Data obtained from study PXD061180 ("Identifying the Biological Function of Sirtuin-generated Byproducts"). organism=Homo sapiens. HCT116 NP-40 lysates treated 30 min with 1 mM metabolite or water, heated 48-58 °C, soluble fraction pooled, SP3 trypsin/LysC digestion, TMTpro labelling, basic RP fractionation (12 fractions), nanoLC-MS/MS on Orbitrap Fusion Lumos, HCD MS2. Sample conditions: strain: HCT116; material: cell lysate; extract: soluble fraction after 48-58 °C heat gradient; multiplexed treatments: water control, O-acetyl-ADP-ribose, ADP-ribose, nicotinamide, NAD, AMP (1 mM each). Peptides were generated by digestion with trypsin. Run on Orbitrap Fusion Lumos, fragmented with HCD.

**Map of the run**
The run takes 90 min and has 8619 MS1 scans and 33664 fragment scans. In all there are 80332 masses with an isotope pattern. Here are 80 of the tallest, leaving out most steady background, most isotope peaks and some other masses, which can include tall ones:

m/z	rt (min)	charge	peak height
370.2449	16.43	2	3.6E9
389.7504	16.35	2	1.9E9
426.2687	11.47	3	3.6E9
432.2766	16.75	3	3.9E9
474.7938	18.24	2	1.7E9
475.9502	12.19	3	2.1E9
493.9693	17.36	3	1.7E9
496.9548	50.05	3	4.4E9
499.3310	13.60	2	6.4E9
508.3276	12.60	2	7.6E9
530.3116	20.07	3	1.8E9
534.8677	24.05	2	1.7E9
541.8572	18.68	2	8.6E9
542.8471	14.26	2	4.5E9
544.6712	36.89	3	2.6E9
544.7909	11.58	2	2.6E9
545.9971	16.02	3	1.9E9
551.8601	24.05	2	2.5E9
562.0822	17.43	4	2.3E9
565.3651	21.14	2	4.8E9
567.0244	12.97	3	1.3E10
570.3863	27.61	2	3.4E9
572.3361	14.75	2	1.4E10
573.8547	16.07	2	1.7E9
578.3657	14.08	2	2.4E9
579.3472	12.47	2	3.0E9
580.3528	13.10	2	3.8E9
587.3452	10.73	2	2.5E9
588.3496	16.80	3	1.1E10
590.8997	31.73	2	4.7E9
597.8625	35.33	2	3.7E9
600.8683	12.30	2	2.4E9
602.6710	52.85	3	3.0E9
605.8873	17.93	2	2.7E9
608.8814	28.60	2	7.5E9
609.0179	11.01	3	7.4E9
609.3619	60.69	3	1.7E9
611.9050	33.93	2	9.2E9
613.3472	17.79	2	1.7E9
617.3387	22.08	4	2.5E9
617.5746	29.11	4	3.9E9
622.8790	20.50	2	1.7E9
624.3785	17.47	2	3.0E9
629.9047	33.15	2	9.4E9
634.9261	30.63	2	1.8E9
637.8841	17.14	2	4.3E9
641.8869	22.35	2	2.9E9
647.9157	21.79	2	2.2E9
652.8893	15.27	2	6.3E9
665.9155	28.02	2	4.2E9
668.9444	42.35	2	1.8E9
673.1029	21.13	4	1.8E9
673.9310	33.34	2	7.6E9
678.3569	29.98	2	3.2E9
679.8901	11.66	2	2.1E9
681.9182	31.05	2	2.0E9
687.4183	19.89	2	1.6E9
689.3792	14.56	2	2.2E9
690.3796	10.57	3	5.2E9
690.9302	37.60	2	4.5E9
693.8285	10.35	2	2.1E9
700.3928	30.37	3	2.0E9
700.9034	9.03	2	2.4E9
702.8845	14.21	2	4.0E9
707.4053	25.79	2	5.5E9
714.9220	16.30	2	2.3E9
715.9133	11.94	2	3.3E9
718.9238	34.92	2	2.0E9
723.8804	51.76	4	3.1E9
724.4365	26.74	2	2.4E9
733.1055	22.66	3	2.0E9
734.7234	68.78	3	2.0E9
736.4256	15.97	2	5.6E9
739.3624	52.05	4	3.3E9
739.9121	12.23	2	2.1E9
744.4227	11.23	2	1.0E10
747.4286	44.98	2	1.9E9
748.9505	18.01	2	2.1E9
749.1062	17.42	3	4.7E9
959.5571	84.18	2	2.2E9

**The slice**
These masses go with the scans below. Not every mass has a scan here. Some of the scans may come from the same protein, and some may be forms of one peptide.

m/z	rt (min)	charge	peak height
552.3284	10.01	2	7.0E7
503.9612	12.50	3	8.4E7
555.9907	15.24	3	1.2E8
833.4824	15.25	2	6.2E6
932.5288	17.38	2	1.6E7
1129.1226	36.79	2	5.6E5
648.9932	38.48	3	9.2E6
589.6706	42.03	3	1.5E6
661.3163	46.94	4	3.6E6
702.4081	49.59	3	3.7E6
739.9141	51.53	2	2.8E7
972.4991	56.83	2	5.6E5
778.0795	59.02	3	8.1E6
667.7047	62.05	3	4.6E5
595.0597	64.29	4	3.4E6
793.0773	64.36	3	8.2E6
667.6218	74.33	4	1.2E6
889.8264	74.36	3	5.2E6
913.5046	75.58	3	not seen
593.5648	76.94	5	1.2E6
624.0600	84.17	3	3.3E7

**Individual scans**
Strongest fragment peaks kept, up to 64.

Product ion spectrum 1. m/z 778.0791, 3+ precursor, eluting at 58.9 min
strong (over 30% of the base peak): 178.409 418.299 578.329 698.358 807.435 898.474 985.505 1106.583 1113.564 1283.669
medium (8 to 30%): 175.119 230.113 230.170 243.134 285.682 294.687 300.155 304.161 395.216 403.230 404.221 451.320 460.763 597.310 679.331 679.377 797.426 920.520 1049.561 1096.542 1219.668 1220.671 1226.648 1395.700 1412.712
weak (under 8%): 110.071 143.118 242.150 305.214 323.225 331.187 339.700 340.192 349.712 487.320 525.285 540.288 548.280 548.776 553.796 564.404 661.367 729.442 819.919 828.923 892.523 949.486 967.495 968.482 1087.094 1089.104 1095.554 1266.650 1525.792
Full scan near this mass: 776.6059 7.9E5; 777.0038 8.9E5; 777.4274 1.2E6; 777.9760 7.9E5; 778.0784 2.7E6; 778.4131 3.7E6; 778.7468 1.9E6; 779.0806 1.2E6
Possible identities:
- [TMTpro]-LC[Carbamidomethyl]TQLEGLQSTVTGHVER: confident, 99%
Source protein: Enhancer of mRNA-decapping protein 4 (EDC4, Q6P2E9)
Fragment annotation:
175.119 → y1
304.161 → y2
403.230 → y3
540.288 → y4
597.310 → y5
698.358 → y6
797.426 → y7
898.474 → y8
985.505 → y9
1113.564 → y10
1226.648 → y11
1283.669 → y12
1412.712 → y13
1525.792 → y14
418.299 → b1
578.329 → b2
679.377 → b3
807.435 → b4
920.520 → b5
1049.561 → b6
1106.583 → b7
1219.668 → b8
967.495 → y9-H2O
968.482 → y9-NH3
1095.554 → y10-H2O
1096.542 → y10-NH3
548.280 → y10-H2O²⁺
548.776 → y10-NH3²⁺
1266.650 → y12-NH3
661.367 → b3-H2O
892.523 → a5
230.113 → TQ internal
242.150 → QL internal
243.134 → LE internal
300.155 → LEG internal
110.071 → Imm-H
305.214 → whole tag
1220.671 → b8 M+1

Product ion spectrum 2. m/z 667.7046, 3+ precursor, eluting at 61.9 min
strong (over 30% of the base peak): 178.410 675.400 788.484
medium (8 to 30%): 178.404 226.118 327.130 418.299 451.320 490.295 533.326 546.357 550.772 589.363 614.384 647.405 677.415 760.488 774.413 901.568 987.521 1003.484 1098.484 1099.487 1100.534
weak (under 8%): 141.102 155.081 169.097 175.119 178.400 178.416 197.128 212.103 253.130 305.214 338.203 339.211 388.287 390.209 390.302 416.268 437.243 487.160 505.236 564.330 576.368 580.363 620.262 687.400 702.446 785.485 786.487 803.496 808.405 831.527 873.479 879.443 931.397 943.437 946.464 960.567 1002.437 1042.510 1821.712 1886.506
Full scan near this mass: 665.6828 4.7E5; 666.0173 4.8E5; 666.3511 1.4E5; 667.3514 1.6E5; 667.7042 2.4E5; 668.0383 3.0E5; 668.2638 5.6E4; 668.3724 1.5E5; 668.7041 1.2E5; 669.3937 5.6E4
Possible identities:
- [TMTpro]-IQEIIPGGDC[Carbamidomethyl]YK[TMTpro]: confident, 99%
Source protein: Syntaxin-binding protein 4 (STXBP4, Q6ZWJ1)
Fragment annotation:
451.320 → y1
614.384 → y2
774.413 → y3
946.464 → y5
1003.484 → y6
1100.534 → y7
550.772 → y7²⁺
418.299 → b1
546.357 → b2
675.400 → b3
788.484 → b4
901.568 → b5
390.302 → a1
647.405 → a3
760.488 → a4
155.081 → PG internal
212.103 → PGG internal
327.130 → PGGD internal
487.160 → PGGDC[Carbamidomethyl] internal
305.214 → whole tag

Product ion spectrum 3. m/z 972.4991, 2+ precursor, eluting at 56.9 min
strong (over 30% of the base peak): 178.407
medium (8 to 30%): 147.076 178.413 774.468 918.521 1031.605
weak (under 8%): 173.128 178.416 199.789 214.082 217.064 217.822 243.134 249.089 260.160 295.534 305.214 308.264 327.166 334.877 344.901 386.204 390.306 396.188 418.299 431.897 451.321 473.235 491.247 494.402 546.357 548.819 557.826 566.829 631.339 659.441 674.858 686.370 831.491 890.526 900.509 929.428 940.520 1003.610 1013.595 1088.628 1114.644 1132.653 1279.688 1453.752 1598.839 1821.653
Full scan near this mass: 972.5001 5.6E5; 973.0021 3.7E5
Possible identities:
- [TMTpro]-LQLDGSLTM[Oxidation]SSSGSLQ: confident, 99%
Source protein: Enhancer of mRNA-decapping protein 4 (EDC4, Q6P2E9)
Fragment annotation:
147.076 → y1
260.160 → y2
491.247 → y5
418.299 → b1
546.357 → b2
659.441 → b3
774.468 → b4
831.491 → b5
918.521 → b6
1031.605 → b7
1132.653 → b8
1279.688 → b9
1453.752 → b11
243.134 → y2-NH3
386.204 → y4-H2O
473.235 → y5-H2O
900.509 → b6-H2O
1013.595 → b7-H2O
1114.644 → b8-H2O
390.306 → a1
890.526 → a6
1003.610 → a7
249.089 → TM[Oxidation] internal
305.214 → whole tag

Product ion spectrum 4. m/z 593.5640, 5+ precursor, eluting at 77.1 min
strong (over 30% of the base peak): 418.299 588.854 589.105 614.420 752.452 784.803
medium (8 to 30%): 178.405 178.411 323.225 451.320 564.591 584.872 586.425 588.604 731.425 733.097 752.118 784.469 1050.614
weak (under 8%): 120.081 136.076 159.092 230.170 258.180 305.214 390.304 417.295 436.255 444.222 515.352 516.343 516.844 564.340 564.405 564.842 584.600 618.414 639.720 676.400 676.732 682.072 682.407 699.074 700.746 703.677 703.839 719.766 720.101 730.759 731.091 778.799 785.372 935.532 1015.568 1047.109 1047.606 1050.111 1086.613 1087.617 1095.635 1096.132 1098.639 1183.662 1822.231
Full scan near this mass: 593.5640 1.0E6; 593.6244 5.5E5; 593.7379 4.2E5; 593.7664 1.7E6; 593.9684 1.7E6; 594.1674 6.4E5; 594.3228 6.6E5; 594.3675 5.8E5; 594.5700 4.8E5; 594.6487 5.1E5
Possible identities: unknown

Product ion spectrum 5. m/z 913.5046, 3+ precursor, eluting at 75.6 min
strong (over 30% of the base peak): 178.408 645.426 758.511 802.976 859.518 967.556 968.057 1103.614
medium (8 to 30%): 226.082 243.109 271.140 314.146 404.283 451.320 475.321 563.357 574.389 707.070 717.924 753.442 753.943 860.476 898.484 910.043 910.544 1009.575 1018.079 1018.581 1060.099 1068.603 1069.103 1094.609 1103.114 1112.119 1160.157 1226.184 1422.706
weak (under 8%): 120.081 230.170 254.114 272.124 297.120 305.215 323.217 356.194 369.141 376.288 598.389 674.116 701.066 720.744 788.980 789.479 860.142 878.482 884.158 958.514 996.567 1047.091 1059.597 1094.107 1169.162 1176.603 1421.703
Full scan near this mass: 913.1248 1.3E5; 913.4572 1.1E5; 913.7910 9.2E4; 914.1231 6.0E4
Possible identities:
- [TMTpro]-VAVAIPNRPPDAVLTDTTSLNQAA: confident, 99%
Source protein: Peroxisomal multifunctional enzyme type 2 (HSD17B4, P51659)
Fragment annotation:
404.283 → b1
475.321 → b2
574.389 → b3
645.426 → b4
758.511 → b5
563.357 → b8²⁺
717.924 → b11²⁺
753.442 → b12²⁺
802.976 → b13²⁺
859.518 → b14²⁺
910.043 → b15²⁺
967.556 → b16²⁺
1018.079 → b17²⁺
1068.603 → b18²⁺
1112.119 → b19²⁺
271.140 → y3-H2O
272.124 → y3-NH3
1009.575 → b17-NH3²⁺
1059.597 → b18-H2O²⁺
1060.099 → b18-NH3²⁺
1103.114 → b19-H2O²⁺
1103.614 → b19-NH3²⁺
1160.157 → b20-NH3²⁺
376.288 → a1
243.109 → NQ internal
314.146 → NQA internal
356.194 → LNQ internal
305.215 → whole tag
753.943 → b12²⁺ M+1
910.544 → b15²⁺ M+1
968.057 → b16²⁺ M+1
1018.581 → b17²⁺ M+1
1069.103 → b18²⁺ M+1

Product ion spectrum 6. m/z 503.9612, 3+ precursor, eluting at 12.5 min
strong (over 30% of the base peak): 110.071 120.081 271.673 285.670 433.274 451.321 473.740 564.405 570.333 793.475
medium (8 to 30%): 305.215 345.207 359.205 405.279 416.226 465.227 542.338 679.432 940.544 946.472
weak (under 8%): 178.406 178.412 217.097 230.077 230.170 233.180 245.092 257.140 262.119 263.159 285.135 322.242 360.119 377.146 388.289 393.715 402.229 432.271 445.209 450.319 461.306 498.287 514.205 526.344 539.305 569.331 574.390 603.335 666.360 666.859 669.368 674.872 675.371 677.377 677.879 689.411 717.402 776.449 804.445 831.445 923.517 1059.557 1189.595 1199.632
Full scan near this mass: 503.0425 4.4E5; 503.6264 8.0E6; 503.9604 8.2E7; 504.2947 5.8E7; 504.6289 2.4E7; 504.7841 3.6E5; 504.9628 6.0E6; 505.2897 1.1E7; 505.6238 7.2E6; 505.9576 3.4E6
Possible identities:
- [TMTpro]-QHFNDLK[TMTpro]: confident, 99%
Source protein: Cytokine receptor-like factor 3 (CRLF3, Q8IUI8)
Fragment annotation:
451.321 → y1
564.405 → y2
679.432 → y3
793.475 → y4
940.544 → y5
539.305 → y6²⁺
433.274 → b1
570.333 → b2
285.670 → b2²⁺
717.402 → b3
359.205 → b3²⁺
831.445 → b4
416.226 → b4²⁺
946.472 → b5
473.740 → b5²⁺
1059.557 → b6
776.449 → y4-NH3
923.517 → y5-NH3
465.227 → b5-NH3²⁺
405.279 → a1
542.338 → a2
689.411 → a3
498.287 → parent-NH3³⁺
230.077 → ND internal
257.140 → HF-CO internal
262.119 → FN internal
285.135 → HF internal
377.146 → FND internal
514.205 → HFND internal
110.071 → Imm-H
120.081 → Imm-F
305.215 → whole tag

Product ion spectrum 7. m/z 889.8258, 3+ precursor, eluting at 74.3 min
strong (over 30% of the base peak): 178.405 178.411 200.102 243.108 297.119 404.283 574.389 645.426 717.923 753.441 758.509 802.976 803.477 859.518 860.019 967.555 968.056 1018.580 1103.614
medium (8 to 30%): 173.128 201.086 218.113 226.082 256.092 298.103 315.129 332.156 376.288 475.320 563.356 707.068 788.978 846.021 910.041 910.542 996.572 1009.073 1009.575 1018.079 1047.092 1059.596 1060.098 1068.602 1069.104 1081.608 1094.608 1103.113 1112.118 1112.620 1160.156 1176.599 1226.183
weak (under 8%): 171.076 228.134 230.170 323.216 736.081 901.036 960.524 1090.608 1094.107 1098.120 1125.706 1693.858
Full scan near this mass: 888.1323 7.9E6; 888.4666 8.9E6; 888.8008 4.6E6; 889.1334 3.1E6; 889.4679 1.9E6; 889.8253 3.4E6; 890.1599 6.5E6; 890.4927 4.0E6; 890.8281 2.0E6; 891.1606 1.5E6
Relative to scan 5, this peptide measures about 71.04 Da lighter. Recurring here: that scan's b12²⁺, b13²⁺, b14²⁺, b15²⁺, b16²⁺, b17²⁺, b18²⁺ and b19²⁺.
Possible identities:
- [TMTpro]-VAVAIPNRPPDAVLTDTTSLNQA: confident, 99%
Source protein: Peroxisomal multifunctional enzyme type 2 (HSD17B4, P51659)
Fragment annotation:
218.113 → y2
332.156 → y3
404.283 → b1
475.320 → b2
574.389 → b3
645.426 → b4
758.509 → b5
1125.706 → b8
563.356 → b8²⁺
717.923 → b11²⁺
753.441 → b12²⁺
802.976 → b13²⁺
859.518 → b14²⁺
910.041 → b15²⁺
967.555 → b16²⁺
1018.079 → b17²⁺
1068.602 → b18²⁺
1112.118 → b19²⁺
200.102 → y2-H2O
201.086 → y2-NH3
315.129 → y3-NH3
901.036 → b15-H2O²⁺
1009.073 → b17-H2O²⁺
1009.575 → b17-NH3²⁺
1059.596 → b18-H2O²⁺
1060.098 → b18-NH3²⁺
1103.113 → b19-H2O²⁺
1103.614 → b19-NH3²⁺
1160.156 → b20-NH3²⁺
376.288 → a1
228.134 → LN internal
243.108 → NQ internal
803.477 → b13²⁺ M+1
860.019 → b14²⁺ M+1
910.542 → b15²⁺ M+1
968.056 → b16²⁺ M+1
1018.580 → b17²⁺ M+1
1069.104 → b18²⁺ M+1
1112.620 → b19²⁺ M+1

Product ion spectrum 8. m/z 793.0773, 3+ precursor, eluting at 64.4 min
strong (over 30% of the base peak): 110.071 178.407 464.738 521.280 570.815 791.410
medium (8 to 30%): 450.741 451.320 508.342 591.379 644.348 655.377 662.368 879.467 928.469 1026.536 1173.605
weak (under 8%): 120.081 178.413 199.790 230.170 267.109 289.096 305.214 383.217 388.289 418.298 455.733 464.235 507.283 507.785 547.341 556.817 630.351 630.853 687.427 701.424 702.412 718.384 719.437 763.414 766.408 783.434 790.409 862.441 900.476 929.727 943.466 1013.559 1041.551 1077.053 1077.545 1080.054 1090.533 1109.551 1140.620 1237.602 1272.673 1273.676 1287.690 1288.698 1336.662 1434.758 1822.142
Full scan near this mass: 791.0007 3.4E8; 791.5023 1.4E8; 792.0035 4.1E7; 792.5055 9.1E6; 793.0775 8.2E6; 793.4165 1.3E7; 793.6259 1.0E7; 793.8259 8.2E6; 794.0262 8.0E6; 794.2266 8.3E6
Possible identities:
- [TMTpro]-LEDEHLVFFC[Carbamidomethyl]QM[Oxidation]GK[TMTpro]: confident, 99%
Source protein: Thiosulfate:glutathione sulfurtransferase (TSTD1, Q8NFU3)
Fragment annotation:
451.320 → y1
508.342 → y2
655.377 → y3
783.434 → y4
943.466 → y5
1090.533 → y6
1237.602 → y7
1336.662 → y8
418.298 → b1
547.341 → b2
662.368 → b3
791.410 → b4
928.469 → b5
464.738 → b5²⁺
1041.551 → b6
521.280 → b6²⁺
1140.620 → b7
570.815 → b7²⁺
1287.690 → b8
644.348 → b8²⁺
1434.758 → b9
591.379 → y3-CH4SO
719.437 → y4-CH4SO
766.408 → y4-NH3
879.467 → y5-CH4SO
1026.536 → y6-CH4SO
1173.605 → y7-CH4SO
1272.673 → y8-CH4SO
455.733 → b5-H2O²⁺
763.414 → a4
900.476 → a5
1013.559 → a6
267.109 → EH internal
289.096 → C[Carbamidomethyl]Q internal
110.071 → Imm-H
120.081 → Imm-F
305.214 → whole tag
1273.676 → y8-CH4SO M+1
1288.698 → b8 M+1

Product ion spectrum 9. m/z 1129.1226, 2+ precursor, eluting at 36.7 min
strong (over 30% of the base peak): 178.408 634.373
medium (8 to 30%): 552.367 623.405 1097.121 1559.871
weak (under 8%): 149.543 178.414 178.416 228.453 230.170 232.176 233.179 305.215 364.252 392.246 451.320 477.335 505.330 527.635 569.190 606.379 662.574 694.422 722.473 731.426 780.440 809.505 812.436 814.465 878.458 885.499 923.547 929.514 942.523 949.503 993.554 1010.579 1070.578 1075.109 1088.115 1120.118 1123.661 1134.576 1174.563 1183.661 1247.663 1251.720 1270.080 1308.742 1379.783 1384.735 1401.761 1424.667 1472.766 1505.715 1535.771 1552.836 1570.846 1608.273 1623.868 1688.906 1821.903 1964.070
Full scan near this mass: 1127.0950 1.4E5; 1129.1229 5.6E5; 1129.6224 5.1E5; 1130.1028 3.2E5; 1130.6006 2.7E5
Possible identities:
- [TMTpro]-SLEPM[Oxidation]AGQLSNSVATK[TMTpro]: confident, 99%
Source protein: Enhancer of mRNA-decapping protein 4 (EDC4, Q6P2E9)
Fragment annotation:
451.320 → y1
552.367 → y2
623.405 → y3
722.473 → y4
809.505 → y5
923.547 → y6
1010.579 → y7
1123.661 → y8
1251.720 → y9
1308.742 → y10
1379.783 → y11
1623.868 → y13
812.436 → y13²⁺
392.246 → b1
505.330 → b2
634.373 → b3
731.426 → b4
878.458 → b5
949.503 → b6
1134.576 → b8
1247.663 → b9
1535.771 → b12
993.554 → y7-NH3
1559.871 → y13-CH4SO
780.440 → y13-CH4SO²⁺
1688.906 → y14-CH4SO
814.465 → b5-CH4SO
885.499 → b6-CH4SO
942.523 → b7-CH4SO
1070.578 → b8-CH4SO
1183.661 → b9-CH4SO
1384.735 → b11-CH4SO
1570.846 → b13-CH4SO
364.252 → a1
477.335 → a2
606.379 → a3
1097.121 → parent-CH4SO²⁺
1120.118 → parent-H2O²⁺
305.215 → whole tag

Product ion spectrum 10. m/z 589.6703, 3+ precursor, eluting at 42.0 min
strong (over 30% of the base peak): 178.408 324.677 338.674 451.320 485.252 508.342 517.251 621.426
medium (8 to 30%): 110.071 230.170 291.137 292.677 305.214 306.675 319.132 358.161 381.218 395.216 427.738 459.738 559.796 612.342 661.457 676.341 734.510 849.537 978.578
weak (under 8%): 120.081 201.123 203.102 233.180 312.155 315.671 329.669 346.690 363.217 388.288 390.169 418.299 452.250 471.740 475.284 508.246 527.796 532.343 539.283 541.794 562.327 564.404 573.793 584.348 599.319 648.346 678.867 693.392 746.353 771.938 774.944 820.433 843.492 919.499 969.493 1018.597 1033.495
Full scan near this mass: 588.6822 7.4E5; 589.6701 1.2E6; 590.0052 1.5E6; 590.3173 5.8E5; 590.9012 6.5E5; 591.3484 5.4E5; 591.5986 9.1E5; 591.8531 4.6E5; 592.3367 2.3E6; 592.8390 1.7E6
Possible identities:
- [TMTpro]-M[Oxidation]SHLEDILGK[TMTpro]: confident, 99%
Source protein: SUN domain-containing protein 1 (SUN1, O94901)
Fragment annotation:
451.320 → y1
508.342 → y2
621.426 → y3
734.510 → y4
849.537 → y5
978.578 → y6
452.250 → b1
539.283 → b2
676.341 → b3
338.674 → b3²⁺
395.216 → b4²⁺
459.738 → b5²⁺
1033.495 → b6
517.251 → b6²⁺
573.793 → b7²⁺
475.284 → b2-CH4SO
612.342 → b3-CH4SO
329.669 → b3-H2O²⁺
969.493 → b6-CH4SO
508.246 → b6-H2O²⁺
648.346 → a3
358.161 → LED internal
110.071 → Imm-H
305.214 → whole tag

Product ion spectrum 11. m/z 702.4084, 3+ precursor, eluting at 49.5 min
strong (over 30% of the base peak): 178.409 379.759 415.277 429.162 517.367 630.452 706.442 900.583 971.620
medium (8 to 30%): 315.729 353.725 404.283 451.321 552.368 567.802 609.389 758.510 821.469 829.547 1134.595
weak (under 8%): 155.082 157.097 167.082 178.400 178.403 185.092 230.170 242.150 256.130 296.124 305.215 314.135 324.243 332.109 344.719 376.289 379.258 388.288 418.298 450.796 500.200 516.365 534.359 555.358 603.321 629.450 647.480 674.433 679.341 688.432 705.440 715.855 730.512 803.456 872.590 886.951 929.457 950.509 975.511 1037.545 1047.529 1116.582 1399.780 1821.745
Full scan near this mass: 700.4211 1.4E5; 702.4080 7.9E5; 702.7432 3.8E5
Possible identities:
- [TMTpro]-VLLQAAAPSEDPGTK[TMTpro]: confident, 99%
Source protein: Integrator complex subunit 11 (INTS11, Q5TA45)
Fragment annotation:
451.321 → y1
552.368 → y2
609.389 → y3
706.442 → y4
353.725 → y4²⁺
821.469 → y5
950.509 → y6
1037.545 → y7
1134.595 → y8
567.802 → y8²⁺
603.321 → y9²⁺
404.283 → b1
517.367 → b2
630.452 → b3
758.510 → b4
829.547 → b5
900.583 → b6
971.620 → b7
1399.780 → b11
534.359 → y2-H2O
688.432 → y4-H2O
344.719 → y4-H2O²⁺
803.456 → y5-H2O
1116.582 → y8-H2O
376.289 → a1
730.512 → a4
872.590 → a6
155.082 → PG internal
157.097 → PS-CO internal
167.082 → PS-H2O internal
185.092 → PS internal
242.150 → LQ internal
256.130 → APS internal
296.124 → PSE-H2O internal
314.135 → PSE internal
332.109 → SED internal
429.162 → PSED internal
305.215 → whole tag

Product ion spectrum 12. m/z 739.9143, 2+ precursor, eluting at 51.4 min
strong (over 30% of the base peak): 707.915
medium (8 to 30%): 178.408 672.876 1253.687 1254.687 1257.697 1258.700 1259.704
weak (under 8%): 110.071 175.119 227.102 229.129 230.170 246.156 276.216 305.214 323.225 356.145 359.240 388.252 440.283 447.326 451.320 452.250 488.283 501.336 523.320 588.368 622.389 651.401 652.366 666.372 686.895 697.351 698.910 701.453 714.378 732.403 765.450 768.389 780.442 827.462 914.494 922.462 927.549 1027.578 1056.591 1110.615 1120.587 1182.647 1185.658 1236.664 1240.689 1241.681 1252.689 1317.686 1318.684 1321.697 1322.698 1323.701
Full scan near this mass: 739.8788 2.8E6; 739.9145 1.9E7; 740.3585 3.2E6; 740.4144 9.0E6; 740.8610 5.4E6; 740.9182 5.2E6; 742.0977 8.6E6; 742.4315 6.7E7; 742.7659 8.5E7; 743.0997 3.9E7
Possible identities:
- [TMTpro]-M[Oxidation]LSLPEELAR: probable, 90%
Source protein: [Pyruvate dehydrogenase [acetyl-transferring]]-phosphatase 1, mitochondrial (PDP1, Q9P0J1)
Fragment annotation:
175.119 → y1
246.156 → y2
359.240 → y3
488.283 → y4
714.378 → y6
827.462 → y7
914.494 → y8
1027.578 → y9
452.250 → b1
652.366 → b3
765.450 → b4
1120.587 → b7
229.129 → y2-NH3
697.351 → y6-NH3
501.336 → b2-CH4SO
588.368 → b3-CH4SO
701.453 → b4-CH4SO
927.549 → b6-CH4SO
1056.591 → b7-CH4SO
707.915 → parent-CH4SO²⁺
305.214 → whole tag

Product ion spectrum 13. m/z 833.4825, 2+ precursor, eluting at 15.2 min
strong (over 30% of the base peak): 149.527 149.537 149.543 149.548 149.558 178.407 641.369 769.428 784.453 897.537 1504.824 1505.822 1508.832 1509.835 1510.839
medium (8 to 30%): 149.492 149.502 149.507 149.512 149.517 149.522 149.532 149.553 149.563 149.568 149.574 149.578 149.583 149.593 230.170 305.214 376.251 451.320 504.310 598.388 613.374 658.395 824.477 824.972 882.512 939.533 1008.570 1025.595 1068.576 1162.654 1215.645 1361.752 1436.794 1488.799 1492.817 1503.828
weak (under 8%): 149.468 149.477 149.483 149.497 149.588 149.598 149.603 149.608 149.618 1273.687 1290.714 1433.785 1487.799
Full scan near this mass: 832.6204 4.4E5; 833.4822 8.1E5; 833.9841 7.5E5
Possible identities:
- [TMTpro]-AQHQLGEFK[TMTpro]: confident, 99%
Source protein: Nuclear pore complex protein Nup93 (NUP93, Q8N1F7)
Fragment annotation:
451.320 → y1
598.388 → y2
784.453 → y4
897.537 → y5
1025.595 → y6
1162.654 → y7
1290.714 → y8
376.251 → b1
504.310 → b2
641.369 → b3
769.428 → b4
882.512 → b5
939.533 → b6
1068.576 → b7
1215.645 → b8
1008.570 → y6-NH3
1273.687 → y8-NH3
613.374 → a3
824.477 → parent-H2O²⁺
824.972 → parent-NH3²⁺
305.214 → whole tag

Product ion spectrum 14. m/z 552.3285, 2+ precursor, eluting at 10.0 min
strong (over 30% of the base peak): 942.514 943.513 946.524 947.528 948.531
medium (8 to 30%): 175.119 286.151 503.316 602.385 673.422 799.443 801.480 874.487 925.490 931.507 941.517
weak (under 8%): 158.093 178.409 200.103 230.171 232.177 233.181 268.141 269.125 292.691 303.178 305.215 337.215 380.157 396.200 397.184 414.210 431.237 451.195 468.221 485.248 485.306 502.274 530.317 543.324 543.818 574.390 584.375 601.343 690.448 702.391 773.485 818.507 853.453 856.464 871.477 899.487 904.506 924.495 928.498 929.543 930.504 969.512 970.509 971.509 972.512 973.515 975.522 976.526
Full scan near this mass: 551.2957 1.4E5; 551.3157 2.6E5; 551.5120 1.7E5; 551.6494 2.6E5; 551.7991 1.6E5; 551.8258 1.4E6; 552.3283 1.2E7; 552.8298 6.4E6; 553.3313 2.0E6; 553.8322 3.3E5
Possible identities:
- [TMTpro]-PTVAQQR: confident, 99%
Source protein: Inter-alpha-trypsin inhibitor heavy chain H2 (ITIH2, P19823)
Fragment annotation:
175.119 → y1
303.178 → y2
431.237 → y3
502.274 → y4
601.343 → y5
702.391 → y6
503.316 → b2
602.385 → b3
673.422 → b4
801.480 → b5
929.543 → b6
158.093 → y1-NH3
286.151 → y2-NH3
414.210 → y3-NH3
485.248 → y4-NH3
485.306 → b2-H2O
584.375 → b3-H2O
574.390 → a3
773.485 → a5
543.324 → parent-H2O²⁺
543.818 → parent-NH3²⁺
305.215 → whole tag

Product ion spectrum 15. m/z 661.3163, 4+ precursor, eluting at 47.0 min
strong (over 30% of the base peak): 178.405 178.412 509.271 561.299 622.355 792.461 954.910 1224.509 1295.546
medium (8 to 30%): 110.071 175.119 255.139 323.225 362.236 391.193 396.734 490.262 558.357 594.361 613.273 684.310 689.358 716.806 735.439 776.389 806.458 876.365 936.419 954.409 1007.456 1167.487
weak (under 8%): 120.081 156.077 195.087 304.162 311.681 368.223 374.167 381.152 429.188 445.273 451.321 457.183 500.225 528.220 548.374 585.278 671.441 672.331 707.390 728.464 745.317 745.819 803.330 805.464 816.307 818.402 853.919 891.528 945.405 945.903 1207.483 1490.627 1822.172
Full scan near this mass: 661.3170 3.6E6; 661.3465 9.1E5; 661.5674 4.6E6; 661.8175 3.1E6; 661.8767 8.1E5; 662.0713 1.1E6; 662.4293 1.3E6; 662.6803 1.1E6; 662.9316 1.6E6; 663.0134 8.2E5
Possible identities:
- [TMTpro]-GM[Oxidation]LLGVFDGHAGC[Carbamidomethyl]AC[Carbamidomethyl]SQAVSER: confident, 99%
Source protein: [Pyruvate dehydrogenase [acetyl-transferring]]-phosphatase 1, mitochondrial (PDP1, Q9P0J1)
Fragment annotation:
175.119 → y1
304.162 → y2
391.193 → y3
490.262 → y4
561.299 → y5
689.358 → y6
776.389 → y7
936.419 → y8
1007.456 → y9
1167.487 → y10
1224.509 → y11
1295.546 → y12
716.806 → y13²⁺
745.317 → y14²⁺
876.365 → y16²⁺
954.409 → y18²⁺
362.236 → b1
509.271 → b2
622.355 → b3
735.439 → b4
792.461 → b5
891.528 → b6
818.402 → b13²⁺
853.919 → b14²⁺
374.167 → y3-NH3
672.331 → y6-NH3
1207.483 → y11-NH3
945.405 → y18-H2O²⁺
945.903 → y18-NH3²⁺
445.273 → b2-CH4SO
558.357 → b3-CH4SO
671.441 → b4-CH4SO
728.464 → b5-CH4SO
594.361 → a3
195.087 → GH internal
381.152 → DGHA internal
457.183 → FDGH internal
110.071 → Imm-H
120.081 → Imm-F
745.819 → y14²⁺ M+1
954.910 → y18²⁺ M+1

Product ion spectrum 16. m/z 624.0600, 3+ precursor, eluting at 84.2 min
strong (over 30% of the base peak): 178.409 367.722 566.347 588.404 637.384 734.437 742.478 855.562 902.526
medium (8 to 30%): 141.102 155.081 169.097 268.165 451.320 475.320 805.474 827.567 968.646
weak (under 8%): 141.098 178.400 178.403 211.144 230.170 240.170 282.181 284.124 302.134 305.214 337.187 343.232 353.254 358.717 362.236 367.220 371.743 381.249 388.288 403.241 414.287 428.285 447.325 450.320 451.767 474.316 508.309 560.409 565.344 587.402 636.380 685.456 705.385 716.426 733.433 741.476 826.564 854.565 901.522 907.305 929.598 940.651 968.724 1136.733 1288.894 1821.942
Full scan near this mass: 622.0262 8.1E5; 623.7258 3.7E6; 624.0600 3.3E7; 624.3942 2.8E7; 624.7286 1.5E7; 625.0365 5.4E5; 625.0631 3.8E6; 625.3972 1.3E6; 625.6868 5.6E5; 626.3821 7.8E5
Possible identities:
- [TMTpro]-GLLPGLLPAPADK[TMTpro]: confident, 99%
Source protein: Enhancer of mRNA-decapping protein 4 (EDC4, Q6P2E9)
Fragment annotation:
451.320 → y1
566.347 → y2
637.384 → y3
734.437 → y4
367.722 → y4²⁺
805.474 → y5
403.241 → y5²⁺
902.526 → y6
451.767 → y6²⁺
508.309 → y7²⁺
362.236 → b1
475.320 → b2
588.404 → b3
685.456 → b4
742.478 → b5
855.562 → b6
968.646 → b7
1136.733 → b9
716.426 → y4-H2O
358.717 → y4-H2O²⁺
447.325 → a2
560.409 → a3
827.567 → a6
940.651 → a7
141.102 → PA-CO internal
155.081 → PG internal
169.097 → PA internal
211.144 → LP internal
268.165 → LPG internal
282.181 → LPA internal
284.124 → PAD internal
337.187 → PAPA internal
381.249 → LLPG internal
305.214 → whole tag

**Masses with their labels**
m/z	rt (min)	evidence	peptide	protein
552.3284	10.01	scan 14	[TMTpro]-PTVAQQR	ITIH2
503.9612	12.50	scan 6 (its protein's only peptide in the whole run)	[TMTpro]-QHFNDLK[TMTpro]	CRLF3 (rests on one peptide)
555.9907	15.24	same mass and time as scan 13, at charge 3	[TMTpro]-AQHQLGEFK[TMTpro]	NUP93
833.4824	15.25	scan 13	[TMTpro]-AQHQLGEFK[TMTpro]	NUP93
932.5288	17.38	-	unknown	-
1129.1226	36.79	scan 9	[TMTpro]-SLEPM[Oxidation]AGQLSNSVATK[TMTpro]	EDC4
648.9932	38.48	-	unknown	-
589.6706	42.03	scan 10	[TMTpro]-M[Oxidation]SHLEDILGK[TMTpro]	SUN1
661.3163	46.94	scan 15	[TMTpro]-GM[Oxidation]LLGVFDGHAGC[Carbamidomethyl]AC[Carbamidomethyl]SQAVSER	PDP1
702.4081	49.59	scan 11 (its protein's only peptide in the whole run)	[TMTpro]-VLLQAAAPSEDPGTK[TMTpro]	INTS11 (rests on one peptide)
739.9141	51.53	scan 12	[TMTpro]-M[Oxidation]LSLPEELAR	PDP1
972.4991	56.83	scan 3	[TMTpro]-LQLDGSLTM[Oxidation]SSSGSLQ	EDC4
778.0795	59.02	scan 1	[TMTpro]-LC[Carbamidomethyl]TQLEGLQSTVTGHVER	EDC4
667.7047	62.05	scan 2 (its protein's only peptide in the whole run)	[TMTpro]-IQEIIPGGDC[Carbamidomethyl]YK[TMTpro]	STXBP4 (rests on one peptide)
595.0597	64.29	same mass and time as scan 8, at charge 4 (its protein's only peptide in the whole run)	[TMTpro]-LEDEHLVFFC[Carbamidomethyl]QM[Oxidation]GK[TMTpro]	TSTD1 (rests on one peptide)
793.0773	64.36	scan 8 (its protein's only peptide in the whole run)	[TMTpro]-LEDEHLVFFC[Carbamidomethyl]QM[Oxidation]GK[TMTpro]	TSTD1 (rests on one peptide)
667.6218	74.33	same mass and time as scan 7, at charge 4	[TMTpro]-VAVAIPNRPPDAVLTDTTSLNQA	HSD17B4
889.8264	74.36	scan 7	[TMTpro]-VAVAIPNRPPDAVLTDTTSLNQA	HSD17B4
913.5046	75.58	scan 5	[TMTpro]-VAVAIPNRPPDAVLTDTTSLNQAA	HSD17B4
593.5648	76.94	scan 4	unknown	-
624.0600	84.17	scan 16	[TMTpro]-GLLPGLLPAPADK[TMTpro]	EDC4

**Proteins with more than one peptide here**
- Scans 1, 3, 9 and 16: 4 peptides of Enhancer of mRNA-decapping protein 4 (EDC4, Q6P2E9). These scans cover residues 659-674, 679-691, 975-992 and 1058-1073 of its 1401 residues.
- Scans 5 and 7: 2 peptides of Peroxisomal multifunctional enzyme type 2 (HSD17B4, P51659). These scans cover residues 480-503 of its 736 residues.
- Scans 12 and 15: 2 peptides of [Pyruvate dehydrogenase [acetyl-transferring]]-phosphatase 1, mitochondrial (PDP1, Q9P0J1). These scans cover residues 137-158 and 503-512 of its 537 residues.